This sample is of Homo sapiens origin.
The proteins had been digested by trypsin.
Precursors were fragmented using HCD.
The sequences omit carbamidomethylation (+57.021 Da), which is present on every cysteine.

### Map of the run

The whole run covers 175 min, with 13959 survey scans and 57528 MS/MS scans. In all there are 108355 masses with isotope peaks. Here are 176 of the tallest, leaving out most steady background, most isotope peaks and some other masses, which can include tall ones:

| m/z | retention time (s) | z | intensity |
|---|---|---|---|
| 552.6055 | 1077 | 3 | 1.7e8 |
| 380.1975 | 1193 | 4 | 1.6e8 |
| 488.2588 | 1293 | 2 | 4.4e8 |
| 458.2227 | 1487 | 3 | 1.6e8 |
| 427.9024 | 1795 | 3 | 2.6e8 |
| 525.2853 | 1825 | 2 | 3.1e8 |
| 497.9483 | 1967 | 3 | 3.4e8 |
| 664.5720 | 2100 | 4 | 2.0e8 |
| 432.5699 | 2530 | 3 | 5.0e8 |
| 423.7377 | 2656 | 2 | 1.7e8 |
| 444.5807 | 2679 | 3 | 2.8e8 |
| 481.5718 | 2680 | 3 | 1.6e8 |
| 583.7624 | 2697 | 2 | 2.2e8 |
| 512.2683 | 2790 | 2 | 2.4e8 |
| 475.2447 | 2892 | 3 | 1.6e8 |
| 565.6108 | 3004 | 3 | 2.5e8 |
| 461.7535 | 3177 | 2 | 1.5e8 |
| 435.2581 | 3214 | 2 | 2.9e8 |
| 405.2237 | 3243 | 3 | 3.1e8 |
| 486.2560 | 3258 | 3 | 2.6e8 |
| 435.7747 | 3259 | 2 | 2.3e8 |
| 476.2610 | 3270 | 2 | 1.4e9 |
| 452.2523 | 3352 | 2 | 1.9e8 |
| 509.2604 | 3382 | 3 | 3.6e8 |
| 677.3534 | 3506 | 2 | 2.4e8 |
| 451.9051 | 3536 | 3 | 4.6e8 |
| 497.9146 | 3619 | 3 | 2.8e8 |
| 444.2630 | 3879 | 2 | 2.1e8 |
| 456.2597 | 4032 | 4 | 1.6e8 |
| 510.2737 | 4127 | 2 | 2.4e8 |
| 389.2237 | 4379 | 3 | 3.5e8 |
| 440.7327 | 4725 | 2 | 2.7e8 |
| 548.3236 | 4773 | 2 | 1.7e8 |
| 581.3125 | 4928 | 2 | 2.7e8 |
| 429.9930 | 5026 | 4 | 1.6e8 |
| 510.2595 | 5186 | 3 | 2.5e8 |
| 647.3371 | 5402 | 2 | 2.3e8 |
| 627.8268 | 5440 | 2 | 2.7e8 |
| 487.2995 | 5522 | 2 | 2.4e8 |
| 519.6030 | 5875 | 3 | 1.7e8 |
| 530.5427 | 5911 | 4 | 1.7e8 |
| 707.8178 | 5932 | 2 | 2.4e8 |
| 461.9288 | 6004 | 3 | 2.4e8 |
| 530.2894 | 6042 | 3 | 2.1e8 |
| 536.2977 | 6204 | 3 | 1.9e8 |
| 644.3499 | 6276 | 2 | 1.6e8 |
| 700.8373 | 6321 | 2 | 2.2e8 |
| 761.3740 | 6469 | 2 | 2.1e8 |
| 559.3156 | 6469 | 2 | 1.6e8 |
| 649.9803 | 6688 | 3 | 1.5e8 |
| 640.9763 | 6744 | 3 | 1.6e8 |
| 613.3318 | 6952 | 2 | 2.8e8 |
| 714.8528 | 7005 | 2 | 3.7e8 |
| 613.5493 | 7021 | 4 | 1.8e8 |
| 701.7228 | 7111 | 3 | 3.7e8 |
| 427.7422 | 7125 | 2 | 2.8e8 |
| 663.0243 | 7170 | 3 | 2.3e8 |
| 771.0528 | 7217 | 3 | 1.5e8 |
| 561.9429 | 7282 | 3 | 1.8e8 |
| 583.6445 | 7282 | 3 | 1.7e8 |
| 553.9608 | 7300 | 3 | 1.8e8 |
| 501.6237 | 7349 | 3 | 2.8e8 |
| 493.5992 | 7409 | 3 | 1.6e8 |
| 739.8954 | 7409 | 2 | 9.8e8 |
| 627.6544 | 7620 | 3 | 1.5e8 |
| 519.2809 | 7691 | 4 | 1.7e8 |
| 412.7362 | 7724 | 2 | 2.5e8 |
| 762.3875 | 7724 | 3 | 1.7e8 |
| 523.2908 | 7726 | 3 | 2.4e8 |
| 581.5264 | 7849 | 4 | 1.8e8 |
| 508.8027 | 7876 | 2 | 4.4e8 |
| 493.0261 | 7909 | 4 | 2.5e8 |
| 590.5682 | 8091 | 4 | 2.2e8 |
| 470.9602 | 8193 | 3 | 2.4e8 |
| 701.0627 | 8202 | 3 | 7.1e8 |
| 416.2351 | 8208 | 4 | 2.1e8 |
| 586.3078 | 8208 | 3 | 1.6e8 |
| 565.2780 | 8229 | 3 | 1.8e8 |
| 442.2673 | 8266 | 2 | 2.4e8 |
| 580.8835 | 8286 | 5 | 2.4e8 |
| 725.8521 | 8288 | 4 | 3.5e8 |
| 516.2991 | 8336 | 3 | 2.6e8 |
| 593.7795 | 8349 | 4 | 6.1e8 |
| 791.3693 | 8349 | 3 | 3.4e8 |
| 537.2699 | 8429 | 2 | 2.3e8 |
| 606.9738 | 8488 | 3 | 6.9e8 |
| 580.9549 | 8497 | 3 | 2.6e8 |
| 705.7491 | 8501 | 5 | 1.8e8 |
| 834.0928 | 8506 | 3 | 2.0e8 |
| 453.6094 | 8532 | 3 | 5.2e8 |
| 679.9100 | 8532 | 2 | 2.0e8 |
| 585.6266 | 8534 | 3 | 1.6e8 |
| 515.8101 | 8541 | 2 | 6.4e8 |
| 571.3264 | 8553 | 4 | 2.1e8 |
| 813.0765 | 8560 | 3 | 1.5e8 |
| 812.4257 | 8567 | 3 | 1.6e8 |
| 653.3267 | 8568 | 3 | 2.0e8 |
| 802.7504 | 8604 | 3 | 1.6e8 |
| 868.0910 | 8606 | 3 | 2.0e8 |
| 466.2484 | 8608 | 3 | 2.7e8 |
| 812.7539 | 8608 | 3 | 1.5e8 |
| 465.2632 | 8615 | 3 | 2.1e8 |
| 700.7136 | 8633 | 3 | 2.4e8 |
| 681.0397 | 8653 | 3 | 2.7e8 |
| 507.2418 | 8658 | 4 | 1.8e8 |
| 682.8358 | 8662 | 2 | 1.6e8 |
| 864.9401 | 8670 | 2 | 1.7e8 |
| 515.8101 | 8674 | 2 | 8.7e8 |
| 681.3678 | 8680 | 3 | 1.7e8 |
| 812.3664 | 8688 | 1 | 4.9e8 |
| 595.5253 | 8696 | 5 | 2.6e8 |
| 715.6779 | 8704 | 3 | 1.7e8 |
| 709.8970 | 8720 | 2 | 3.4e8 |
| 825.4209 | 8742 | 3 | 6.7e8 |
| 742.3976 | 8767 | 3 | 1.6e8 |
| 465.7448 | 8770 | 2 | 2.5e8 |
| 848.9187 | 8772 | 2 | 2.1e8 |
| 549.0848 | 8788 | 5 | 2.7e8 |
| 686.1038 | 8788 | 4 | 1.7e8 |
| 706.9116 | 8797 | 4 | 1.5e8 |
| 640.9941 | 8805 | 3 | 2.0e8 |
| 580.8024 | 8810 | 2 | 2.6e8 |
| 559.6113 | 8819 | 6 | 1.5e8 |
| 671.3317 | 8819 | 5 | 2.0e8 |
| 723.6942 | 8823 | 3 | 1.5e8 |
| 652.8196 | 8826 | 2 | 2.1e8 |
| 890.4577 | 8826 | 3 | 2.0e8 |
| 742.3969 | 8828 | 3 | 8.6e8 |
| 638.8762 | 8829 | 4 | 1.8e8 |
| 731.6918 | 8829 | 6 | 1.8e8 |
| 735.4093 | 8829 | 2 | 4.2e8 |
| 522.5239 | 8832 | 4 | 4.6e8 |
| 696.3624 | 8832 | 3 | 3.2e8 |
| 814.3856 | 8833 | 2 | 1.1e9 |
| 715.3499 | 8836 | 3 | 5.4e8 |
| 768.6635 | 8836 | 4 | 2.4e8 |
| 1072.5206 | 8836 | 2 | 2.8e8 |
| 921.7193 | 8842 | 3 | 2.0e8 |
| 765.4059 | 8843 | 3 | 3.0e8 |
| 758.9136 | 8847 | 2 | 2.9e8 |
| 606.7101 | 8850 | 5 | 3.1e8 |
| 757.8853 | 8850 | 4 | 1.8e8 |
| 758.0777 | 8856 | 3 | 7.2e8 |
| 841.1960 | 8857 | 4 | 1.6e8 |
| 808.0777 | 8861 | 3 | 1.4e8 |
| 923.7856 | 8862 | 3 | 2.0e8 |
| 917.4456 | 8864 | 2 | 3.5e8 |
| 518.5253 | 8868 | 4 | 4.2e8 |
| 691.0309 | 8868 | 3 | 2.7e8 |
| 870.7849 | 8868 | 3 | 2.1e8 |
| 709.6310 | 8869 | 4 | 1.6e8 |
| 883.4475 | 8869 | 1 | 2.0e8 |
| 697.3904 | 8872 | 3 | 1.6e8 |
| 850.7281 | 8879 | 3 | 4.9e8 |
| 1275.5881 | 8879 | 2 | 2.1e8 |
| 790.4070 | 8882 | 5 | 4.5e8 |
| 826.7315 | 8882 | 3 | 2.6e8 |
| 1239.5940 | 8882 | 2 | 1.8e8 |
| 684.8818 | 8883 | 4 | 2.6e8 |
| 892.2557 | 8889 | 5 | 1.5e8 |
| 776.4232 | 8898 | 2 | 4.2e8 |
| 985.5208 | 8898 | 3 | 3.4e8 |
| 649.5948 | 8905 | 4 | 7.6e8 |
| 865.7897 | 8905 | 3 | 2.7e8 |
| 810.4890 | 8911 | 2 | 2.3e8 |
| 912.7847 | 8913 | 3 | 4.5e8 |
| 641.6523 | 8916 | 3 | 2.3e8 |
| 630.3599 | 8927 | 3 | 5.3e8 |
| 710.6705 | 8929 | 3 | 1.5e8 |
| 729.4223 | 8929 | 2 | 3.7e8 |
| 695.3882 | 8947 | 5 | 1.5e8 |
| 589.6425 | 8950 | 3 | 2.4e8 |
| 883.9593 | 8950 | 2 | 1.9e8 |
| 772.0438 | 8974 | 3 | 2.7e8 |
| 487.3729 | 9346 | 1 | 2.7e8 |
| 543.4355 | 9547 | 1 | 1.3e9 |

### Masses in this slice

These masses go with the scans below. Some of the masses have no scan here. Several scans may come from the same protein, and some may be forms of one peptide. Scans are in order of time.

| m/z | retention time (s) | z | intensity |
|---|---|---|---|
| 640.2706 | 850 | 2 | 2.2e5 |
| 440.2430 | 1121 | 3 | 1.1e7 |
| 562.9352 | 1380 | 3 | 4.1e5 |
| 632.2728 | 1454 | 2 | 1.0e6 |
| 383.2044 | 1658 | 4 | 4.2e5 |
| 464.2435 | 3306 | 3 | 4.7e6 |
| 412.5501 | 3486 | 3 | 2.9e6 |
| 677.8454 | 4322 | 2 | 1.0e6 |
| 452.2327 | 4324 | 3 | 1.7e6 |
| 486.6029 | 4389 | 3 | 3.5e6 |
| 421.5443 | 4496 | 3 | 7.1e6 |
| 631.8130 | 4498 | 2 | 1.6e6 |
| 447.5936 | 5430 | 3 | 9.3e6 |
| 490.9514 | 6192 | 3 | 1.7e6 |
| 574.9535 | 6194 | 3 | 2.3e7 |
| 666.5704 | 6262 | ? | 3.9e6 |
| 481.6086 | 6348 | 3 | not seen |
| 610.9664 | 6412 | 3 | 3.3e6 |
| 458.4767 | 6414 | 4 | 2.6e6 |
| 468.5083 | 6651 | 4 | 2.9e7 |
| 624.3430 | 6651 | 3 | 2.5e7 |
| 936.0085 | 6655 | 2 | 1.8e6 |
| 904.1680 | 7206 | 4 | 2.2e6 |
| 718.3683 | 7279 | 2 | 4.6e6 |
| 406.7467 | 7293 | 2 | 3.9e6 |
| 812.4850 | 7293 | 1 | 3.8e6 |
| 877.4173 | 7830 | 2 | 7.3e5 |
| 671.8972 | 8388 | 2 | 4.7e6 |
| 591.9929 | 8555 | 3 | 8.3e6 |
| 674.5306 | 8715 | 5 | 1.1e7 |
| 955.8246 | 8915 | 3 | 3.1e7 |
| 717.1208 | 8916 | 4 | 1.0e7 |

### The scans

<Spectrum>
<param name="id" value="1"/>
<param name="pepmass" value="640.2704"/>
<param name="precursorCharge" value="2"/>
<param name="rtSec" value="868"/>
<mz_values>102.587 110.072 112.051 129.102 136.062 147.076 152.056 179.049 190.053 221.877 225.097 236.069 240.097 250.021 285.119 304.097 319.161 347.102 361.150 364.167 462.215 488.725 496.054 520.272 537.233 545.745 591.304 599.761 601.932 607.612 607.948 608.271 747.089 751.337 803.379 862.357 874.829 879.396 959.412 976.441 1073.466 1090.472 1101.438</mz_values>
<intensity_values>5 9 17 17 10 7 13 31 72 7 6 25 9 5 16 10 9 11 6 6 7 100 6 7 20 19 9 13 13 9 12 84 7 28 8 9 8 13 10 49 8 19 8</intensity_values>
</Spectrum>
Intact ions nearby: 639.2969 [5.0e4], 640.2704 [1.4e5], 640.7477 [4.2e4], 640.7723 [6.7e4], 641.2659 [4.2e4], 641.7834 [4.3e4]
Best hit: [Acetyl]-M[Oxidation]NPQCARCGK (confidence 0.99)
From: Isoform 2 of Nebulette (NEBL, O76041-2)
Assignments: 488.725 [y8++], 608.271 [precursor-CH4SO++], 190.053 [b1], 976.441 [y8], 751.337 [y6], 537.233 [y9-NH3++], 545.745 [y9++], 1090.472 [y9], 129.102 [y1-H2O], 879.396 [y7], 304.097 [b2], 959.412 [y8-NH3], 240.097 [b2-CH4SO], 591.304 [y5], 862.357 [y7-NH3], 1073.466 [y9-NH3], 520.272 [y4], 364.167 [y3]

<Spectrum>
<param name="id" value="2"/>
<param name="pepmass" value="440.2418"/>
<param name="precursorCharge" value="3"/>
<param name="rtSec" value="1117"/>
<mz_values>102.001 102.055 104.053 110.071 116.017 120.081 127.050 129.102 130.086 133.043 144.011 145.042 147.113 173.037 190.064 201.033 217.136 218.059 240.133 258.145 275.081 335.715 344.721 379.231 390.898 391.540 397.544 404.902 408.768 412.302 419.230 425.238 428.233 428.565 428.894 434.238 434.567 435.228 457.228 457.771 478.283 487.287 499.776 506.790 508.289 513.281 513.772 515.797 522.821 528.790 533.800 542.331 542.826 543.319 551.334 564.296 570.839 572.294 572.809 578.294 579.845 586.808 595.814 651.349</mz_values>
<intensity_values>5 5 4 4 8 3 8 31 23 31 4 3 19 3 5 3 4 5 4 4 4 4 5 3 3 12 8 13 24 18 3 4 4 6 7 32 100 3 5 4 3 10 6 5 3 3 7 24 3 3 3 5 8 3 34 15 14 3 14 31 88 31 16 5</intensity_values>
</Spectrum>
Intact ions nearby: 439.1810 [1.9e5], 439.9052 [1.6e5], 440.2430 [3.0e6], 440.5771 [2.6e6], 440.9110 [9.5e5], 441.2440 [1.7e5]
Best hit: CGGIDK[Trimethyl]RTIEK (confidence 0.75)
From: Elongation factor 1-alpha 1 (EEF1A1, P68104) (or a close relative), if the peptide is right
Assignments: 434.567 [precursor-NH3+++], 579.845 [y10++], 551.334 [y9++], 434.238 [precursor-H2O+++], 578.294 [b10-NH3++], 129.102 [y1-H2O], 133.043 [a1], 586.808 [b10++], 408.768 [y6++], 130.086 [y1-NH3], 147.113 [y1], 570.839 [y10-H2O++], 542.826 [y9-NH3++], 513.772 [b9-NH3++], 102.055 [imm E], 218.059 [b2], 542.331 [y9-H2O++], 457.228 [b8-NH3++], 190.064 [a2], 457.771 [y7-NH3++], 275.081 [b3], 258.145 [y2-H2O], 522.821 [y8++], 513.281 [b9-H2O++]

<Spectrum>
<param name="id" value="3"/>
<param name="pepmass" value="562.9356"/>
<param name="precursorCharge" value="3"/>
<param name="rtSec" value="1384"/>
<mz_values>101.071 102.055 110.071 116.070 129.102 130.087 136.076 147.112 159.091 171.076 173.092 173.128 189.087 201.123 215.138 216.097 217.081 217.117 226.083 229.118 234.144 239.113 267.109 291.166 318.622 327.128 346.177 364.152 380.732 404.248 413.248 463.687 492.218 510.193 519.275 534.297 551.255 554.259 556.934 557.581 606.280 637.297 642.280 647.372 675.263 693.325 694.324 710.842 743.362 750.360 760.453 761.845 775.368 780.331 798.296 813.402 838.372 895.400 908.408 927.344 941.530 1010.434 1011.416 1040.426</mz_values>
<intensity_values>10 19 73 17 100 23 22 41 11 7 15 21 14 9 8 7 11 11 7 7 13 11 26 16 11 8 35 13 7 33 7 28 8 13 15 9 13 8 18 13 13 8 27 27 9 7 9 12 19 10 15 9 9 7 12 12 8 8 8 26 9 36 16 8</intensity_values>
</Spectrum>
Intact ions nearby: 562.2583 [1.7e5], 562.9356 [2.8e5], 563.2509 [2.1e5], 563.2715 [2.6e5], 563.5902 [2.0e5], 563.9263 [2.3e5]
Best hit: HENESGGSEIKDIGSK (confidence 0.99)
From: Reticulon-3 (RTN3, O95197)
Assignments: 129.102 [y1-H2O], 110.071 [imm H], 147.112 [y1], 404.248 [y4], 647.372 [y6], 642.280 [b12++], 927.344 [b9], 267.109 [b2], 130.087 [y1-NH3], 102.055 [imm E], 556.934 [precursor-H2O+++], 291.166 [y3], 519.275 [y5], 760.453 [y7], 189.087 [internal-ES-CO], 234.144 [y2], 510.193 [b4], 798.296 [b8], 710.842 [y14++], 217.081 [internal-ES], 239.113 [a2], 318.622 [b6-H2O++], 217.117 [y2-NH3], 201.123 [internal-DI-CO], 775.368 [y15++], 761.845 [b15-H2O++], 1040.426 [b10], 380.732 [y7++], 229.118 [internal-DI]

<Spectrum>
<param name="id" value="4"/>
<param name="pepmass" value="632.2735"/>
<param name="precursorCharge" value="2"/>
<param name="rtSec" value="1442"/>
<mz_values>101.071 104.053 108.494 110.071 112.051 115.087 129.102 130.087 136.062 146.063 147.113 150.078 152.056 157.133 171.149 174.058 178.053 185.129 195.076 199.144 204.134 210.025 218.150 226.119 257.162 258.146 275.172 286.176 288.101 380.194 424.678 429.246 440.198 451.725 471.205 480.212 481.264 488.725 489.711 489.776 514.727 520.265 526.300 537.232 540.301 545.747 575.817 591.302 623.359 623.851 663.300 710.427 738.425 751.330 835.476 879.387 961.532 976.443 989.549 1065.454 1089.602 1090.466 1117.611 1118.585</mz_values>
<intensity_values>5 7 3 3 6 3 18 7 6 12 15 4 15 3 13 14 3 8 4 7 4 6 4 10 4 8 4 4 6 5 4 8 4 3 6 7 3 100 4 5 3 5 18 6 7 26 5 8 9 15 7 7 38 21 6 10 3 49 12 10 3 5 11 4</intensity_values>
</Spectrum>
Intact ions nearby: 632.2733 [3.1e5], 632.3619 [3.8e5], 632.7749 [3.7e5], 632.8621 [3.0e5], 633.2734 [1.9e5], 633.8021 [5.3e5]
Compared with scan 1, this peptide measures about 15.99 Da lighter. The peaks in common include scan 1's y4, y5, y6, y7, y8, y8++ and y9++. Shifted by that mass: that scan's b1 to 174.058, b2 to 288.101.
Best hit: [Acetyl]-MNPQCARCGK (confidence 0.99)
From: Isoform 2 of Nebulette (NEBL, O76041-2)
Assignments: 488.725 [y8++], 976.443 [y8], 545.747 [y9++], 751.330 [y6], 129.102 [y1-H2O], 147.113 [y1], 174.058 [b1], 146.063 [a1], 226.119 [internal-PQ], 879.387 [y7], 591.302 [y5], 480.212 [y8-NH3++], 104.053 [imm M], 130.087 [y1-NH3], 288.101 [b2], 537.232 [y9-NH3++], 520.265 [y4], 101.071 [imm Q], 440.198 [y7++], 204.134 [y2]

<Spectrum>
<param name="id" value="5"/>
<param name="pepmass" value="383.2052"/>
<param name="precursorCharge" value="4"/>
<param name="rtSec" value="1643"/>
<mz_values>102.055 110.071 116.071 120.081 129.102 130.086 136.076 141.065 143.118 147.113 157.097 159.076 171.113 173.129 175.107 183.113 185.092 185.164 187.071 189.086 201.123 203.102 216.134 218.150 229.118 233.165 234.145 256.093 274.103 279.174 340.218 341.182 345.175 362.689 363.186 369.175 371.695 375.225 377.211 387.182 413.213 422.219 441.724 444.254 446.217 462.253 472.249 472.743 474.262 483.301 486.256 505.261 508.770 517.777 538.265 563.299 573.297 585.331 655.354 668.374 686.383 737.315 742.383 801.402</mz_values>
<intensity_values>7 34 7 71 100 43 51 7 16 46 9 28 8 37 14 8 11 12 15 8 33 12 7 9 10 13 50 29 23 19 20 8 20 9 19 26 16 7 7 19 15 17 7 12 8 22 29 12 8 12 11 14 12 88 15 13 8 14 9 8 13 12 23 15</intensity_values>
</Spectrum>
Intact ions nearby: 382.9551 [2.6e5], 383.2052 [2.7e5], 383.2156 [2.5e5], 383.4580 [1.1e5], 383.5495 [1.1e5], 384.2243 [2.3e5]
Best hit: DASLVVTTSGDHKAK isolated at M+1 (confidence 0.99)
From: Angio-associated migratory cell protein (AAMP, Q13685)
Assignments: 129.102 [y1-H2O], 147.113 [y1], 130.086 [y1-NH3], 110.071 [imm H], 201.123 [y2-NH3], 256.093 [b3-H2O], 159.076 [a2], 369.175 [b4-H2O], 274.103 [b3], 742.383 [y7], 387.182 [b4], 363.186 [y7-NH3++], 422.219 [y8++], 371.695 [y7++], 187.071 [b2], 413.213 [y8-H2O++], 563.299 [y11-NH3++], 472.743 [y9++], 483.301 [y4], 486.256 [b5], 362.689 [y7-H2O++], 218.150 [y2], 655.354 [y6]

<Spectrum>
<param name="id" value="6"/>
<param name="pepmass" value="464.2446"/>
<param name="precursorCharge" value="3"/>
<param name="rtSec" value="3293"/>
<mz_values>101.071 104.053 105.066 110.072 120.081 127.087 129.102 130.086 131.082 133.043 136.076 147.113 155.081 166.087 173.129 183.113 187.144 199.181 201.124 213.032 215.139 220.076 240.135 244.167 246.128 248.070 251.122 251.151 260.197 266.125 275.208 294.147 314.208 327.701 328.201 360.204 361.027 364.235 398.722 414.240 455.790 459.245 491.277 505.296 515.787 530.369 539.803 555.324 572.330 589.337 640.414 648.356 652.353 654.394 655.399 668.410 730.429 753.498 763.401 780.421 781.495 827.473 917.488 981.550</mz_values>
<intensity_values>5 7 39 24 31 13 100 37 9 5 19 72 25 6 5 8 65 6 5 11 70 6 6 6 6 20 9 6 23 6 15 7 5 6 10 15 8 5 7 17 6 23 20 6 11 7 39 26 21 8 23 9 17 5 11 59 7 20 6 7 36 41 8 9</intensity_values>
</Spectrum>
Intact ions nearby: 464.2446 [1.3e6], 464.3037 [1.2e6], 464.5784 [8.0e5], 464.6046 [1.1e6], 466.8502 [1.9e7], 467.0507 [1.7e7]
Best hit: SCLLHQFTEKK (confidence 0.99)
From: Ras-related protein Rab-14 (RAB14, P61106)
Assignments: 129.102 [y1-H2O], 147.113 [y1], 130.086 [y1-NH3], 120.081 [imm F], 110.072 [imm H], 459.245 [y7++], 572.330 [y9++], 248.070 [b2], 275.208 [y2], 515.787 [y8++], 917.488 [y7], 780.421 [y6], 505.296 [y4], 220.076 [a2], 763.401 [y6-NH3], 133.043 [imm C(cam)], 364.235 [internal-LLH], 101.071 [imm Q]

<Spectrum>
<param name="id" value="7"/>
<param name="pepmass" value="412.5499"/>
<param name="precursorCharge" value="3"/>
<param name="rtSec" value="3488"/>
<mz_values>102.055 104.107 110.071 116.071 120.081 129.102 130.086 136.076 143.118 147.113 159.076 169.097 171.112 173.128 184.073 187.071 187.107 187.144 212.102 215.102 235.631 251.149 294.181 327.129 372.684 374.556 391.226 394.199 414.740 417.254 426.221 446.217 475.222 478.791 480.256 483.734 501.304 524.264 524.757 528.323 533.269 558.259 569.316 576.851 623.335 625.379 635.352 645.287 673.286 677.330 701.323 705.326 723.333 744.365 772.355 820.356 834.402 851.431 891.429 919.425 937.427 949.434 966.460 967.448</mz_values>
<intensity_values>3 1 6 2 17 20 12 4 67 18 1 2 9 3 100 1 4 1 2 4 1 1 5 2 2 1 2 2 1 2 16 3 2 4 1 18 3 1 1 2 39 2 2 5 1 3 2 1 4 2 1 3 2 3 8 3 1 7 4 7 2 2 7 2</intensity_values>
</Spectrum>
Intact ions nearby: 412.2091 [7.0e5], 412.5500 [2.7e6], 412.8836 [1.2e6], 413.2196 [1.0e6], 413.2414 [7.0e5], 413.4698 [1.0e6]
Best hit: GIVDSERNAFK (confidence 0.99)
From: Reticulon-3 (RTN3, O95197)
Assignments: 143.118 [a2], 533.269 [y9++], 129.102 [y1-H2O], 483.734 [y8++], 147.113 [y1], 120.081 [imm F], 426.221 [y7++], 130.086 [y1-NH3], 171.112 [b2], 966.460 [y8], 851.431 [y7], 294.181 [y2], 215.102 [internal-VD], 187.107 [internal-VD-CO], 102.055 [imm E], 475.222 [y8-NH3++], 949.434 [y8-NH3], 834.402 [y7-NH3], 524.757 [y9-NH3++], 524.264 [y9-H2O++]

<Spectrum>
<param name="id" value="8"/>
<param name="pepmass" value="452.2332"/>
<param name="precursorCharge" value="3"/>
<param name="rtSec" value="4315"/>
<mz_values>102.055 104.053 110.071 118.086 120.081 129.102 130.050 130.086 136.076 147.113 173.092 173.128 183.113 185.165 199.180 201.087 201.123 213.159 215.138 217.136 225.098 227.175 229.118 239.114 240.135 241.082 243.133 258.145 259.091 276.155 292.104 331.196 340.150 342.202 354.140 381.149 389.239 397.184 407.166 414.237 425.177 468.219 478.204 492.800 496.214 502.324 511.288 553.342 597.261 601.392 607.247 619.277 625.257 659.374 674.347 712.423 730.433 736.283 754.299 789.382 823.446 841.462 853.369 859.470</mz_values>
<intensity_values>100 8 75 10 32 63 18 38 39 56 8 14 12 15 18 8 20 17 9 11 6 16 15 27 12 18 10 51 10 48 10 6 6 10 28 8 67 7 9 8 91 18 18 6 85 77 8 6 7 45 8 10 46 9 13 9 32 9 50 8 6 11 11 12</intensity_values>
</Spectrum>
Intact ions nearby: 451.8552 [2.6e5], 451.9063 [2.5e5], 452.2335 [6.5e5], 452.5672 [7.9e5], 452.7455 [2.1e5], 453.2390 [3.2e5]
Best hit: HTDAAEEVLLEK (confidence 0.99)
From: 3-hydroxyisobutyryl-CoA hydrolase, mitochondrial (HIBCH, Q6NVY1)
Assignments: 102.055 [imm E], 425.177 [b4], 496.214 [b5], 502.324 [y4], 110.071 [imm H], 389.239 [y3], 129.102 [y1-H2O], 147.113 [y1], 258.145 [y2-H2O], 754.299 [b7], 276.155 [y2], 625.257 [b6], 601.392 [y5], 130.086 [y1-NH3], 730.433 [y6], 354.140 [b3], 239.114 [b2], 201.123 [internal-EV-CO], 199.180 [internal-LL-CO], 241.082 [internal-EE-H2O], 468.219 [a5], 478.204 [b5-H2O], 213.159 [internal-VL], 227.175 [internal-LL], 229.118 [internal-EV], 185.165 [internal-VL-CO], 859.470 [y7], 841.462 [y7-H2O], 853.369 [b8], 342.202 [internal-EVL], 259.091 [internal-EE], 243.133 [internal-LE], 736.283 [b7-H2O], 712.423 [y6-H2O], 215.138 [internal-LE-CO], 407.166 [b4-H2O], 607.247 [b6-H2O], 201.087 [internal-AE], 173.092 [internal-AE-CO], 397.184 [a4], 597.261 [a6]

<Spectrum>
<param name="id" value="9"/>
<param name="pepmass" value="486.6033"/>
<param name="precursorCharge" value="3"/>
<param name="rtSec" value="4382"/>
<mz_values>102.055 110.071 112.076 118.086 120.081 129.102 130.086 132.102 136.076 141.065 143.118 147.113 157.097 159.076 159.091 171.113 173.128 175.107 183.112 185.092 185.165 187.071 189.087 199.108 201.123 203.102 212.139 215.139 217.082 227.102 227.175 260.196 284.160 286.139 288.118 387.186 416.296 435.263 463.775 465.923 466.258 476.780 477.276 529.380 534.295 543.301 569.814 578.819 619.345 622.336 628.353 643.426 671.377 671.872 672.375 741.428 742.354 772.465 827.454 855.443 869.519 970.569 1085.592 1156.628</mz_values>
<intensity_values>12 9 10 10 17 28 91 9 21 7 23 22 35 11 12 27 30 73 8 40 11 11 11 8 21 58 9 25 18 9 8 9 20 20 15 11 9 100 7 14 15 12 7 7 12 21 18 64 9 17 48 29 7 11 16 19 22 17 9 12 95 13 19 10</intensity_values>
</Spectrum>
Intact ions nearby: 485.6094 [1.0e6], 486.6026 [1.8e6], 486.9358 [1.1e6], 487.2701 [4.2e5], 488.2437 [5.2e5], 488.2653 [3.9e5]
Best hit: TTVADTPENLRLK (confidence 0.99)
From: Isoform 2 of Nebulette (NEBL, O76041-2)
Assignments: 435.263 [y7++], 869.519 [y7], 130.086 [y1-NH3], 175.107 [a2], 578.819 [y10++], 203.102 [b2], 628.353 [y11++], 185.092 [b2-H2O], 173.128 [internal-TV-CO], 643.426 [y5], 129.102 [y1-H2O], 171.113 [internal-VA], 143.118 [internal-VA-CO], 147.113 [y1], 543.301 [y9++], 201.123 [internal-TV], 286.139 [internal-VAD], 284.160 [b3-H2O], 1085.592 [y9], 569.814 [y10-H2O++], 217.082 [internal-DT], 772.465 [y6], 288.118 [internal-ADT], 970.569 [y8], 476.780 [y8-H2O++], 102.055 [imm E], 534.295 [y9-H2O++], 387.186 [internal-TVAD], 159.076 [internal-AD-CO], 189.087 [internal-DT-CO], 187.071 [internal-AD], 1156.628 [y10], 619.345 [y11-H2O++], 227.102 [internal-PE], 416.296 [y3], 260.196 [y2], 183.112 [internal-TV-H2O], 199.108 [internal-TP], 529.380 [y4], 477.276 [y8-NH3++]

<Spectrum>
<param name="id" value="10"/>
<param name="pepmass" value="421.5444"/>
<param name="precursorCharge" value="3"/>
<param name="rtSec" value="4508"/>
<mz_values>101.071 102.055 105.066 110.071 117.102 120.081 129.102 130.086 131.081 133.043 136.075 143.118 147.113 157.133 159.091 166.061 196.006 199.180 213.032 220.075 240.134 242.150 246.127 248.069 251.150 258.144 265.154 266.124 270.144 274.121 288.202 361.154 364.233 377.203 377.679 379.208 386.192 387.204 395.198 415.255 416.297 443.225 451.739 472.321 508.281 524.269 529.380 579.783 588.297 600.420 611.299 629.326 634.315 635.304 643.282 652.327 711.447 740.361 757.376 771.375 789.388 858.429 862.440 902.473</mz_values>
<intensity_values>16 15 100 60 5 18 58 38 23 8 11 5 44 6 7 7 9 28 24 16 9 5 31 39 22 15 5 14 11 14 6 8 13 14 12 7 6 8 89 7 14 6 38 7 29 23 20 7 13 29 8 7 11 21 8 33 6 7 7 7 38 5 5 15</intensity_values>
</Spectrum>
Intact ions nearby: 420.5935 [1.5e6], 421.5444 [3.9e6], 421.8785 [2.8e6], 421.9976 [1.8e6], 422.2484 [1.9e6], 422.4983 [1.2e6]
Relative to scan 6, this peptide measures about 128.10 Da lighter. Shared peaks include that scan's b2 and y1. Shifted by that mass, divided by the ion's charge: scan 6's y4 to 377.203 (y3 here), y6 to 652.327 (y5 here), y7 to 789.388 (y6 here), y7++ to 395.198 (y6++ here), y8++ to 451.739 (y7++ here).
Best hit: SCLLHQFTEK (confidence 0.99)
From: Ras-related protein Rab-14 (RAB14, P61106)
Assignments: 395.198 [y6++], 110.071 [imm H], 129.102 [y1-H2O], 147.113 [y1], 248.069 [b2], 451.739 [y7++], 789.388 [y6], 130.086 [y1-NH3], 652.327 [y5], 246.127 [internal-CL-CO], 508.281 [y8++], 524.269 [y4], 251.150 [internal-LH], 635.304 [y5-NH3], 120.081 [imm F], 101.071 [imm Q], 220.075 [a2], 258.144 [y2-H2O], 902.473 [y7], 102.055 [imm E], 274.121 [internal-CL], 377.203 [y3], 266.124 [internal-HQ], 588.297 [y9++], 364.233 [internal-LLH], 634.315 [y5-H2O], 611.299 [b5], 133.043 [imm C(cam)], 361.154 [b3], 387.204 [internal-CLL], 579.783 [y9-NH3++], 379.208 [internal-LHQ], 771.375 [y6-H2O], 443.225 [y7-NH3++], 386.192 [y6-H2O++]

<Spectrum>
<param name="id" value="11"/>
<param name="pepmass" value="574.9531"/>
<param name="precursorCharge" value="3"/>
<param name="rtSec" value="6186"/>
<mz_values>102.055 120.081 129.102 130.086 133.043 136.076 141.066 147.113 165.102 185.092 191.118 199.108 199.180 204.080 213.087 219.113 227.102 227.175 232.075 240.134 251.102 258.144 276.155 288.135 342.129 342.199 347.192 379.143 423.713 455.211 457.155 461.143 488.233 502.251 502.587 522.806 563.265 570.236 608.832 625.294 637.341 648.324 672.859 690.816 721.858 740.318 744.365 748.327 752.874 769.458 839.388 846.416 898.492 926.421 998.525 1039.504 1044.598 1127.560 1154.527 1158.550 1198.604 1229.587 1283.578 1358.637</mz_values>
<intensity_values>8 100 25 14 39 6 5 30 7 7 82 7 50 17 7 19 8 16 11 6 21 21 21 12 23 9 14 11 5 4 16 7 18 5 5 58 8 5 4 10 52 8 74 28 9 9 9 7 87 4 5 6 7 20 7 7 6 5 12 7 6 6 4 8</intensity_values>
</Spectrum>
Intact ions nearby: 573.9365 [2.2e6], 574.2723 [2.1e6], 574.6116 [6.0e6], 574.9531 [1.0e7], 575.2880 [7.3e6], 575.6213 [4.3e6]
Best hit: AFCAGGDIRVISEAEK (confidence 0.99)
From: 3-hydroxyisobutyryl-CoA hydrolase, mitochondrial (HIBCH, Q6NVY1)
Assignments: 120.081 [imm F], 752.874 [y14++], 191.118 [a2], 672.859 [y13++], 522.806 [y9++], 637.341 [y12++], 133.043 [imm C(cam)], 147.113 [y1], 129.102 [y1-H2O], 258.144 [y2-H2O], 276.155 [y2], 219.113 [b2], 204.080 [internal-CA-CO], 130.086 [y1-NH3], 347.192 [y3], 232.075 [internal-CA], 379.143 [b3], 744.365 [y14-NH3++], 102.055 [imm E], 563.265 [y5], 1044.598 [y9], 502.587 [y14+++ isotope], 502.251 [y14+++], 608.832 [y11++]
Likely also present: LLDPEDISVDHPDEK, 3+, precursor 574.61. Ions: 227.175 [b2], 342.199 [b3], 488.233 [y4], 625.294 [y5], 740.318 [y6], 839.388 [y7], 926.421 [y8], 1039.504 [y9], 1154.527 [y10], 1283.578 [y11]

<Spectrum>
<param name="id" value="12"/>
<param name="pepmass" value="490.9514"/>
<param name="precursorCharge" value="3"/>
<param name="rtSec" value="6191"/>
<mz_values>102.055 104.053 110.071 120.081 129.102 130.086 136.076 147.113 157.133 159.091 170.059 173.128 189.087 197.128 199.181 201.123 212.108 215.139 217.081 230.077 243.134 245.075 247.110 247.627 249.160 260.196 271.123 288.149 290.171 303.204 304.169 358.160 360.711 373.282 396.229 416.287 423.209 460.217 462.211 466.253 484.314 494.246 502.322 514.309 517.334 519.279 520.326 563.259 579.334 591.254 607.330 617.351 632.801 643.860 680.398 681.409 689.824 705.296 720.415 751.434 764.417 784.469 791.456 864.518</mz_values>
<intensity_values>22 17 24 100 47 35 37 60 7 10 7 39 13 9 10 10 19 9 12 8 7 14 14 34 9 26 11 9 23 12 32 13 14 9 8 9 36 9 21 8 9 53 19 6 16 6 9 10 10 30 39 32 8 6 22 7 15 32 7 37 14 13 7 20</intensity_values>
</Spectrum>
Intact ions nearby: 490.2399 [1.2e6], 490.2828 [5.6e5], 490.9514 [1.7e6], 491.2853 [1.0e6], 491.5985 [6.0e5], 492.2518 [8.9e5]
Best hit: REHALLAYTLGVK (confidence 0.99)
From: Elongation factor 1-alpha 1 (EEF1A1, P68104) (or a close relative)
Assignments: 147.113 [y1], 494.246 [b4], 129.102 [y1-H2O], 607.330 [b5], 136.076 [imm Y], 751.434 [y7], 423.209 [b3], 130.086 [y1-NH3], 247.627 [b4++], 304.169 [b5++], 110.071 [imm H], 680.398 [y6], 102.055 [imm E], 864.518 [y8], 212.108 [b3++], 517.334 [y5], 360.711 [b6++], 303.204 [y3], 579.334 [a5], 416.287 [y4], 215.139 [internal-TL], 197.128 [internal-TL-H2O], 396.229 [b7++], 466.253 [a4], 720.415 [b6], 791.456 [b7], 519.279 [b9-H2O++]

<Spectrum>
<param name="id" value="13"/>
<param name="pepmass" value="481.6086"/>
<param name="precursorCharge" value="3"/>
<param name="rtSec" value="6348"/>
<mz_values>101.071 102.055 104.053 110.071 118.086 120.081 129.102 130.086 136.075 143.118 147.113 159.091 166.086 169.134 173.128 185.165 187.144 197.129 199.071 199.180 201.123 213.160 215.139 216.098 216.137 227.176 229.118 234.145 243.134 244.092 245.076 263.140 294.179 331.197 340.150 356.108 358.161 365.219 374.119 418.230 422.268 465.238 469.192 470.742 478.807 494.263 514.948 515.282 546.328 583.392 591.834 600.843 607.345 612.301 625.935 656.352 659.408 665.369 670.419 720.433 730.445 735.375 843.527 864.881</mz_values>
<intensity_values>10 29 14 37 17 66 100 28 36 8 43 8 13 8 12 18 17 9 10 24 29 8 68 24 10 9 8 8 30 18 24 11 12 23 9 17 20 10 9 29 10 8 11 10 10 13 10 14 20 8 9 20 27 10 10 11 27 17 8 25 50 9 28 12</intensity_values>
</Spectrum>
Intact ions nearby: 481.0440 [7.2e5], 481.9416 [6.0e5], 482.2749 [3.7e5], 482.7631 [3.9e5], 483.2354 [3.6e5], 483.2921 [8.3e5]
Best hit: LEEDLLALKSPSK (confidence 0.98)
From: 3-hydroxyisobutyryl-CoA hydrolase, mitochondrial (HIBCH, Q6NVY1)
Assignments: 129.102 [y1-H2O], 215.139 [a2], 730.445 [y7], 147.113 [y1], 243.134 [b2], 102.055 [imm E], 418.230 [y4], 130.086 [y1-NH3], 843.527 [y8], 659.408 [y6], 331.197 [y3], 358.161 [internal-EDL], 546.328 [y5], 600.843 [y11++], 665.369 [y12++], 356.108 [internal-EED-H2O], 469.192 [b4-H2O], 478.807 [y9++], 216.137 [y2-H2O], 422.268 [y8++], 591.834 [y11-H2O++], 340.150 [internal-EDL-H2O], 374.119 [internal-EED], 234.145 [y2]

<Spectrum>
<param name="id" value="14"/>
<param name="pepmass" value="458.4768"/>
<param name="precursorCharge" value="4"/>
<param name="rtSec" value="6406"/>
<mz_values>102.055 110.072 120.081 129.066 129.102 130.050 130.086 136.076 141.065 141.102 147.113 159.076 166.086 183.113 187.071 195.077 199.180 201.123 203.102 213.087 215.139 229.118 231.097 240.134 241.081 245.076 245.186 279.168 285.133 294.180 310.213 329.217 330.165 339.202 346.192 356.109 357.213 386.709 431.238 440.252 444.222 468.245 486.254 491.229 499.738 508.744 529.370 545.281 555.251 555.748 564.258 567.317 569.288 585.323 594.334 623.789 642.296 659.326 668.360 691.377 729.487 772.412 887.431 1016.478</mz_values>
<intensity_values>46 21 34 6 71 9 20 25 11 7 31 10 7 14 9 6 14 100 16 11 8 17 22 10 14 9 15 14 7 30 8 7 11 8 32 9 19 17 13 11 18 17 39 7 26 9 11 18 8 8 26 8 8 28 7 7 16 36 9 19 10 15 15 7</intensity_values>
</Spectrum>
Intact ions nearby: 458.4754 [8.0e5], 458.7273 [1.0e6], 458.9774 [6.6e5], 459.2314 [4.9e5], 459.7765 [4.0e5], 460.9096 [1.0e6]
Best hit: DLKEVTEEDLNNHFK (confidence 0.99)
From: 3-hydroxyisobutyryl-CoA hydrolase, mitochondrial (HIBCH, Q6NVY1)
Assignments: 201.123 [a2], 129.102 [y1-H2O], 102.055 [imm E], 486.254 [b4], 659.326 [y5], 120.081 [imm F], 147.113 [y1], 294.180 [y2], 585.323 [b5], 564.258 [y9-H2O++], 499.738 [y8-H2O++], 231.097 [internal-TE], 110.072 [imm H], 130.086 [y1-NH3], 357.213 [b3], 444.222 [y7++], 545.281 [y4], 229.118 [b2], 386.709 [y6++], 468.245 [b4-H2O], 203.102 [internal-TE-CO], 642.296 [y5-NH3], 887.431 [y7], 772.412 [y6], 431.238 [y3], 330.165 [y5++], 213.087 [internal-TE-H2O], 668.360 [b6-H2O], 245.076 [internal-ED], 508.744 [y8++], 567.317 [b5-H2O], 339.202 [b3-H2O], 623.789 [y10++], 1016.478 [y8], 329.217 [a3], 285.133 [internal-HF]

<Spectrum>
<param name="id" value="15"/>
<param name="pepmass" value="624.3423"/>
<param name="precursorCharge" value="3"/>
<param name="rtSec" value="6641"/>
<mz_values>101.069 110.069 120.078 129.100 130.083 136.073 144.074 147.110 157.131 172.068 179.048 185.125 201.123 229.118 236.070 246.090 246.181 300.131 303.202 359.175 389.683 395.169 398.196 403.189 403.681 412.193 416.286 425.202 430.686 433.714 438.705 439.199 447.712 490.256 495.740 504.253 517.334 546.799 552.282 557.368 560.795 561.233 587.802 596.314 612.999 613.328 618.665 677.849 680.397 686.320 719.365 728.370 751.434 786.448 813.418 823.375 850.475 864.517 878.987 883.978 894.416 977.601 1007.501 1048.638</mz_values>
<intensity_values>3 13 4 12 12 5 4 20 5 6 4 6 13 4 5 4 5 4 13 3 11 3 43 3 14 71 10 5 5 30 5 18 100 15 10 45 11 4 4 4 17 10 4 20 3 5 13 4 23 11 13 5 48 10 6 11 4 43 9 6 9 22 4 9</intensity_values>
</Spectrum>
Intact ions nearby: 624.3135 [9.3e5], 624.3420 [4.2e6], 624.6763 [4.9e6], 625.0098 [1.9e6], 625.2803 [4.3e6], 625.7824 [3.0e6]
Compared with scan 12, the neutral mass is about 400.17 Da heavier. Shared peaks include scan 12's y3, y4, y5, y6, y7 and y8. Shifted by that mass, divided by the ion's charge: that scan's b3 to 823.375 (b7 here), b3++ to 412.193 (b7++ here), b4 to 894.416 (b8 here), b4++ to 447.712 (b8++ here), b5 to 1007.501 (b9 here).
Best hit: NGQTREHALLAYTLGVK (confidence 0.99)
From: Elongation factor 1-alpha 1 (EEF1A1, P68104) (or a close relative)
Assignments: 447.712 [b8++], 412.193 [b7++], 751.434 [y7], 504.253 [b9++], 864.517 [y8], 680.397 [y6], 977.601 [y9], 596.314 [b11++], 439.199 [b8-NH3++], 560.795 [b10++], 403.681 [b7-NH3++], 303.202 [y3], 719.365 [b13-H2O++], 110.069 [imm H], 618.665 [precursor-NH3+++], 517.334 [y5], 823.375 [b7], 686.320 [b6], 786.448 [y14++], 416.286 [y4], 495.740 [b9-NH3++], 1048.638 [y10], 878.987 [y16++], 894.416 [b8], 813.418 [b15++], 172.068 [b2], 136.073 [imm Y], 438.705 [b8-H2O++], 246.181 [y2], 728.370 [b13++], 850.475 [y15++], 1007.501 [b9], 677.849 [b12++], 300.131 [b3], 552.282 [b10-NH3++], 587.802 [b11-NH3++], 403.189 [b7-H2O++]

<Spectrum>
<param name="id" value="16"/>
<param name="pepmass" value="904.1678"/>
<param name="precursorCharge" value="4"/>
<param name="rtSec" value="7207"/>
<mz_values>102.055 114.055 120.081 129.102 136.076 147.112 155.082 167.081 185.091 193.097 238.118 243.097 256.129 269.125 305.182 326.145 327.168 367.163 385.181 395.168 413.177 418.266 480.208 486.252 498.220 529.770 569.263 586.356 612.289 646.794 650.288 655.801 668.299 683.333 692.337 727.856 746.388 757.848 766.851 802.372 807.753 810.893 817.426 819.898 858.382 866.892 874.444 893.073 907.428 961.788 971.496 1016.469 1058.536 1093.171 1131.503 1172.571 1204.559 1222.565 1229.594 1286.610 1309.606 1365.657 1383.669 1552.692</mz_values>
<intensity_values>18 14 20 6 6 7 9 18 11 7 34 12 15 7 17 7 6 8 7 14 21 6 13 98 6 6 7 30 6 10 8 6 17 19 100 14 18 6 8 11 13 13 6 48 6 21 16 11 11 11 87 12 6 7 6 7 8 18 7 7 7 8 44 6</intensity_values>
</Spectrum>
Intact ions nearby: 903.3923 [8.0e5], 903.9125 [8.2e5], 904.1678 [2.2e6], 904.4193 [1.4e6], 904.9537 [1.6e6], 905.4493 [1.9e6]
Best hit: no reliable match

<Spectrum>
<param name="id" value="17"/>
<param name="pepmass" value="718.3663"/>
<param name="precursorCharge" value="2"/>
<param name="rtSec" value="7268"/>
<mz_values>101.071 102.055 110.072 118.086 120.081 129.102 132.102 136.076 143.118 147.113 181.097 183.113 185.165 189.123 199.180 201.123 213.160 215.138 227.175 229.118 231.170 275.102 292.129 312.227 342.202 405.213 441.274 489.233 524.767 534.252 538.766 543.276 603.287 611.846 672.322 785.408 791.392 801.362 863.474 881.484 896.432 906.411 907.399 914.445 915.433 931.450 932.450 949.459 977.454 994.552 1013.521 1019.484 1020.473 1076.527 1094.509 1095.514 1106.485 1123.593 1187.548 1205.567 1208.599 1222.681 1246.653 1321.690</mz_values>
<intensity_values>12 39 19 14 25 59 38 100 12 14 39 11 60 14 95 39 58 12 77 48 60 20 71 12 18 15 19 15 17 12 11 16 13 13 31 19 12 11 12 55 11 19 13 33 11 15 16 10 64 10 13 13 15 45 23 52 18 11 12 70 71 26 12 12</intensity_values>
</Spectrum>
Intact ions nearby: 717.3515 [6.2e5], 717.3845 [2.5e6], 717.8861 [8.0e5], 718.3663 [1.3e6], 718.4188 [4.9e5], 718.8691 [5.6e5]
Best hit: unidentified

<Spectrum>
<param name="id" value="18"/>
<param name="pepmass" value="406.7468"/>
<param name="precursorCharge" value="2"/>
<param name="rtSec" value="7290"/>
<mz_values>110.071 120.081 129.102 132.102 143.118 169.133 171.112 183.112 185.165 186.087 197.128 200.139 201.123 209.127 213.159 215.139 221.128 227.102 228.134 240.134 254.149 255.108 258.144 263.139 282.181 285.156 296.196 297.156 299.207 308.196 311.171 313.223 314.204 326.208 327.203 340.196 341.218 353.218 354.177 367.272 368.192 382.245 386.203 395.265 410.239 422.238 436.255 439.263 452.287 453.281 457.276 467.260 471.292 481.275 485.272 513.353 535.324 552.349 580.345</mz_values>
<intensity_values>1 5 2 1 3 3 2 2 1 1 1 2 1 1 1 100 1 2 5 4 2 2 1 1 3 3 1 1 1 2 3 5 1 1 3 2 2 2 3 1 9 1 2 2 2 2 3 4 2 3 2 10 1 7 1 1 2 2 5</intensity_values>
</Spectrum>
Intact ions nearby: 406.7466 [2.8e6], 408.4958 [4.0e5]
Best hit: IGGIGTVPV (confidence 0.98)
From: Elongation factor 1-alpha 1 (EEF1A1, P68104) (or a close relative)
Assignments: 215.139 [y2], 481.275 [b6-H2O], 313.223 [a4], 228.134 [b3], 580.345 [b7-H2O], 240.134 [internal-GTV-H2O], 143.118 [a2], 285.156 [internal-GGIG], 171.112 [b2], 200.139 [a3], 183.112 [internal-TV-H2O], 341.218 [b4], 197.128 [y2-H2O], 314.204 [y3], 201.123 [internal-TV], 258.144 [internal-GTV], 296.196 [y3-H2O]

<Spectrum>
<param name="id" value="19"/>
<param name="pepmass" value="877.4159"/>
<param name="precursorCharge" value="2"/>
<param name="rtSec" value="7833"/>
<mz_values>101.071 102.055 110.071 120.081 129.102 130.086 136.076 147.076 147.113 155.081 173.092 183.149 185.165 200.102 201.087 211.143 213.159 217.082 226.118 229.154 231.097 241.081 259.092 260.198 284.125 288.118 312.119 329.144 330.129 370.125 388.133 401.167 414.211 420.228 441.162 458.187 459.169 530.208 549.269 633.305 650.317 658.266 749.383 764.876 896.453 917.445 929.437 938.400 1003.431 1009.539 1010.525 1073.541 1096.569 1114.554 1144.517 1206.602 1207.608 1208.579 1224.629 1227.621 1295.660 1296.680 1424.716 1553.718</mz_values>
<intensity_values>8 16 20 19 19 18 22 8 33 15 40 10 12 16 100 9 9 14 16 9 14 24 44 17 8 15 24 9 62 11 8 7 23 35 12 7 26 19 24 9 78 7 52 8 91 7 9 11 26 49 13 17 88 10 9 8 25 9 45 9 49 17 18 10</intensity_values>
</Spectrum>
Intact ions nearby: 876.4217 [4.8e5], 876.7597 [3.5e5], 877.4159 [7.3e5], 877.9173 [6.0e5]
Best hit: AEEEAQSLFVTECIK (confidence 0.99)
From: Dedicator of cytokinesis protein 9 (DOCK9, Q9BZ29)
Assignments: 201.087 [b2], 896.453 [y7], 1096.569 [y9], 650.317 [y5], 330.129 [b3], 749.383 [y6], 1295.660 [y11], 1009.539 [y8], 1224.629 [y10], 259.092 [internal-EE], 173.092 [a2], 420.228 [y3], 147.113 [y1], 459.169 [b4], 1207.608 [y10-NH3], 312.119 [b3-H2O], 549.269 [y4], 241.081 [internal-EE-H2O], 530.208 [b5], 129.102 [y1-H2O], 120.081 [imm F], 130.086 [y1-NH3], 1424.716 [y12], 260.198 [y2], 102.055 [imm E], 200.102 [internal-AQ], 231.097 [internal-TE], 441.162 [b4-H2O], 370.125 [internal-EEE-H2O], 329.144 [internal-EAQ], 388.133 [internal-EEE], 101.071 [imm Q], 658.266 [b6], 458.187 [internal-EEAQ]

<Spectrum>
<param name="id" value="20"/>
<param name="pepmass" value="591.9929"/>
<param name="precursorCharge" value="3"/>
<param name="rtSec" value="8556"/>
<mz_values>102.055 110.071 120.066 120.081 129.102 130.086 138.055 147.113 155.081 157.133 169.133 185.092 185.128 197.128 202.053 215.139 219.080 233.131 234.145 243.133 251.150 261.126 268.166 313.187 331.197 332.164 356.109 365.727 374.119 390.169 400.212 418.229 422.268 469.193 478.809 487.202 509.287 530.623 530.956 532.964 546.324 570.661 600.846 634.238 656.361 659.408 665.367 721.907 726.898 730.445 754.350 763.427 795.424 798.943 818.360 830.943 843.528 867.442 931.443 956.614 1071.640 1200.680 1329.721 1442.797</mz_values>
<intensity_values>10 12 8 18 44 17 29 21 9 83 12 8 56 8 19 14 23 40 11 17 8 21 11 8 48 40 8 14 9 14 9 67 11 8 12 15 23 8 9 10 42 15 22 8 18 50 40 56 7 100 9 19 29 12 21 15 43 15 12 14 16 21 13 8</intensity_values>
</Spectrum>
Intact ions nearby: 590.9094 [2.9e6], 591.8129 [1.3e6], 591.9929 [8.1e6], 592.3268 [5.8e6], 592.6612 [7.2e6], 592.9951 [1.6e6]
Relative to scan 13, the neutral mass is about 331.15 Da heavier. Recurring here: scan 13's y5, y6, y7, y8, y8++, y9++, y11++ and y12++.
Best hit: LAM[Oxidation]LEEDLLALKSPSK (confidence 0.99)
From: 3-hydroxyisobutyryl-CoA hydrolase, mitochondrial (HIBCH, Q6NVY1)
Assignments: 730.445 [y7], 157.133 [a2], 418.229 [y4], 185.128 [b2], 721.907 [y13++], 659.408 [y6], 331.197 [y3], 129.102 [y1-H2O], 843.528 [y8], 546.324 [y5], 233.131 [internal-M[Oxidation]L-CO], 665.367 [y12++], 332.164 [b3], 795.424 [y14++], 219.080 [internal-AM[Oxidation]], 600.846 [y11++], 147.113 [y1], 818.360 [b7], 261.126 [internal-M[Oxidation]L], 1200.680 [y11], 763.427 [y14-CH4SO++], 656.361 [y12-H2O++], 243.133 [internal-LE], 130.086 [y1-NH3], 1071.640 [y10], 570.661 [precursor-CH4SO+++], 830.943 [y15++], 487.202 [internal-LEED], 867.442 [b8-CH4SO], 215.139 [internal-LE-CO], 365.727 [y7++], 956.614 [y9], 390.169 [internal-M[Oxidation]LE], 1329.721 [y12], 798.943 [y15-CH4SO++], 931.443 [b8], 478.809 [y9++], 268.166 [b3-CH4SO], 422.268 [y8++], 234.145 [y2], 102.055 [imm E], 530.956 [y14+++ isotope], 374.119 [internal-EED], 530.623 [y14+++], 1442.797 [y13], 185.092 [internal-SP], 313.187 [y3-H2O], 356.109 [internal-EED-H2O]

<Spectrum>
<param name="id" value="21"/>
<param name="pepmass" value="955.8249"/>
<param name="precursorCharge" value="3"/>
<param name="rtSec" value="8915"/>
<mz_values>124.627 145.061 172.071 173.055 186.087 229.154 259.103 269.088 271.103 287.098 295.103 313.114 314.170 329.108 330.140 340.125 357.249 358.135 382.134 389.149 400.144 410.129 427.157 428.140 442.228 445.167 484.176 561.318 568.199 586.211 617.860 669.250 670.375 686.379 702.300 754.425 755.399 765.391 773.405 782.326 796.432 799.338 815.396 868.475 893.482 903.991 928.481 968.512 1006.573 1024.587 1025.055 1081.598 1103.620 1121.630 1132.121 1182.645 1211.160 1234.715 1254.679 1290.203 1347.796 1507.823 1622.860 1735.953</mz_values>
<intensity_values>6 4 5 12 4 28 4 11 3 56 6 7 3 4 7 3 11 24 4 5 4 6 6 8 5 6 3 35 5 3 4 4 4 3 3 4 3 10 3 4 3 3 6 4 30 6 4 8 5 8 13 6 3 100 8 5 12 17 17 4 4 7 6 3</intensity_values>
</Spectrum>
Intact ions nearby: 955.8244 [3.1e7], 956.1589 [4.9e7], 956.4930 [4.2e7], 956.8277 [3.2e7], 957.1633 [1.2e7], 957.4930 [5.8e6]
Best hit: DGNASGTTLLEALDCILPPTRPTDKPL (confidence 0.99)
From: Elongation factor 1-alpha 1 (EEF1A1, P68104) (or a close relative)
Assignments: 1121.630 [y10], 287.098 [b3], 561.318 [y10++], 229.154 [y2], 358.135 [b4], 1254.679 [y23++], 1234.715 [y11], 1025.055 [y18++], 1211.160 [y22++], 173.055 [b2], 269.088 [b3-H2O], 357.249 [y3], 968.512 [y17++], 1132.121 [y20++], 428.140 [b5-NH3], 1024.587 [y9], 1507.823 [y13], 330.140 [a4], 1081.598 [y19++], 903.991 [y16++], 445.167 [b5], 427.157 [b5-H2O], 1622.860 [y14], 442.228 [internal-PTDK], 389.149 [internal-LDC], 172.071 [internal-GN], 1006.573 [y9-H2O], 1182.645 [y21++], 259.103 [a3], 754.425 [y13++], 1347.796 [y12], 145.061 [a2], 868.475 [y15++], 617.860 [y11++], 186.087 [internal-NA], 670.375 [y6], 586.211 [b7-NH3], 340.125 [b4-H2O], 484.176 [b6-H2O], 1103.620 [y10-H2O], 1735.953 [y15], 314.170 [internal-LEA]

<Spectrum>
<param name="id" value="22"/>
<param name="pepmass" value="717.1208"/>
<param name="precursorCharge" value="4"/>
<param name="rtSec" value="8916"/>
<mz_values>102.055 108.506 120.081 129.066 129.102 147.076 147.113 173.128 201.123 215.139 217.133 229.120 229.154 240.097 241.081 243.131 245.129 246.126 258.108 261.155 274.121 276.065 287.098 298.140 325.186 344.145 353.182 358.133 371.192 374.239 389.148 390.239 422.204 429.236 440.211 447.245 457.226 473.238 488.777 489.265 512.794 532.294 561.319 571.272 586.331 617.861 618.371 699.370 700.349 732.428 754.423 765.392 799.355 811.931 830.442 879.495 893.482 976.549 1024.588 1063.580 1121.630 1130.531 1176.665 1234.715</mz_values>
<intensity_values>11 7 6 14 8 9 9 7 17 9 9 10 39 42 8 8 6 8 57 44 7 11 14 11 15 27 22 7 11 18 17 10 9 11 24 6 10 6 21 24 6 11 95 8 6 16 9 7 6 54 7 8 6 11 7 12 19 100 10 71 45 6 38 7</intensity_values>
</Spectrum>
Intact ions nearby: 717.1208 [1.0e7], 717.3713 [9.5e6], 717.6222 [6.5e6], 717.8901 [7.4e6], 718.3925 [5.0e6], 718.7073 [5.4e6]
Same neutral mass as scan 21, at another charge and at about the same time. Shared peaks include that scan's b3, b4, y2, y10, y10++, y11, y11++ and y13++.
Best hit: DGNASGTTLLEALDCILPPTRPTDKPL (confidence 0.90)
From: Elongation factor 1-alpha 1 (EEF1A1, P68104) (or a close relative)
Assignments: 561.319 [y10++], 1121.630 [y10], 229.154 [y2], 389.148 [internal-LDC], 617.861 [y11++], 287.098 [b3], 102.055 [imm E], 811.931 [y14++], 358.133 [b4], 754.423 [y13++], 1234.715 [y11], 512.794 [y9++], 799.355 [b9-H2O], 1130.531 [b12]

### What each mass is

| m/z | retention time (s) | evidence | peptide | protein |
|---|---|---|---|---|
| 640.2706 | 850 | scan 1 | [Acetyl]-M[Oxidation]NPQCARCGK | NEBL |
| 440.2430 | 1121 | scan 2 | CGGIDK[Trimethyl]RTIEK (uncertain) | EEF1A1 (or a close relative), if the peptide is right |
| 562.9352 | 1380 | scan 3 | HENESGGSEIKDIGSK | RTN3 |
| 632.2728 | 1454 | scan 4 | [Acetyl]-MNPQCARCGK | NEBL |
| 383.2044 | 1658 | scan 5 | DASLVVTTSGDHKAK isolated at M+1 | AAMP |
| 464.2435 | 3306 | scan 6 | SCLLHQFTEKK | RAB14 |
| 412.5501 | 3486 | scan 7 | GIVDSERNAFK | RTN3 |
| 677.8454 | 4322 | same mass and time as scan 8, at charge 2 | HTDAAEEVLLEK | HIBCH |
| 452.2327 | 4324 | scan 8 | HTDAAEEVLLEK | HIBCH |
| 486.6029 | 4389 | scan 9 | TTVADTPENLRLK | NEBL |
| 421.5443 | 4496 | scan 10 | SCLLHQFTEK | RAB14 |
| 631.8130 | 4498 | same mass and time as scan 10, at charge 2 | SCLLHQFTEK | RAB14 |
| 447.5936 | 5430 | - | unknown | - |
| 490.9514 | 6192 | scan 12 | REHALLAYTLGVK | EEF1A1 (or a close relative) |
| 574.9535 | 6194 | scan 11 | AFCAGGDIRVISEAEK | HIBCH |
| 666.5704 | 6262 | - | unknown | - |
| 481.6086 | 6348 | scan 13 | LEEDLLALKSPSK | HIBCH |
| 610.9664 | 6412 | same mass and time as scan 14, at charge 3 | DLKEVTEEDLNNHFK | HIBCH |
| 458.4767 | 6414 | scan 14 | DLKEVTEEDLNNHFK | HIBCH |
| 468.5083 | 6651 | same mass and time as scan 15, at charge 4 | NGQTREHALLAYTLGVK | EEF1A1 (or a close relative) |
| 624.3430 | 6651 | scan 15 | NGQTREHALLAYTLGVK | EEF1A1 (or a close relative) |
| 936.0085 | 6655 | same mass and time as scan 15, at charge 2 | NGQTREHALLAYTLGVK | EEF1A1 (or a close relative) |
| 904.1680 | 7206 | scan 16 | unknown | - |
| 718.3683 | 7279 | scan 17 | unknown | - |
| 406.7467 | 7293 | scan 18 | IGGIGTVPV | EEF1A1 (or a close relative) |
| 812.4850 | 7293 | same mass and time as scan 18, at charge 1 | IGGIGTVPV | EEF1A1 (or a close relative) |
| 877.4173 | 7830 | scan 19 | AEEEAQSLFVTECIK | DOCK9 |
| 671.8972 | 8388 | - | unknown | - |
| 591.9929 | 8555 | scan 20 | LAM[Oxidation]LEEDLLALKSPSK | HIBCH |
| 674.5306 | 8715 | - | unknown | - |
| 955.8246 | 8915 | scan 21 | DGNASGTTLLEALDCILPPTRPTDKPL | EEF1A1 (or a close relative) |
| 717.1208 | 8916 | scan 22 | DGNASGTTLLEALDCILPPTRPTDKPL | EEF1A1 (or a close relative) |

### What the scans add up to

- Scans 1, 4 and 9: 2 peptides of Isoform 2 of Nebulette (NEBL, O76041-2). These scans cover residues 1-10 and 63-75 of its 270 residues.
- Scans 3 and 7: 2 peptides of Reticulon-3 (RTN3, O95197). These scans cover residues 665-675 and 694-709 of its 1032 residues.
- Scans 6 and 10: 2 peptides of Ras-related protein Rab-14 (RAB14, P61106). These scans cover residues 25-35 of its 215 residues.
- Scans 8, 11, 13, 14 and 20: 5 peptides of 3-hydroxyisobutyryl-CoA hydrolase, mitochondrial (HIBCH, Q6NVY1). These scans cover residues 31-42, 93-108, 222-237 and 363-377 of its 386 residues.
- Scans 12, 15, 18, 21 and 22: 4 peptides of Elongation factor 1-alpha 1 (EEF1A1, P68104). These scans cover residues 130-146, 220-246 and 256-264 of its 462 residues. Each could also come from a close relative. Scan 2 may belong here too.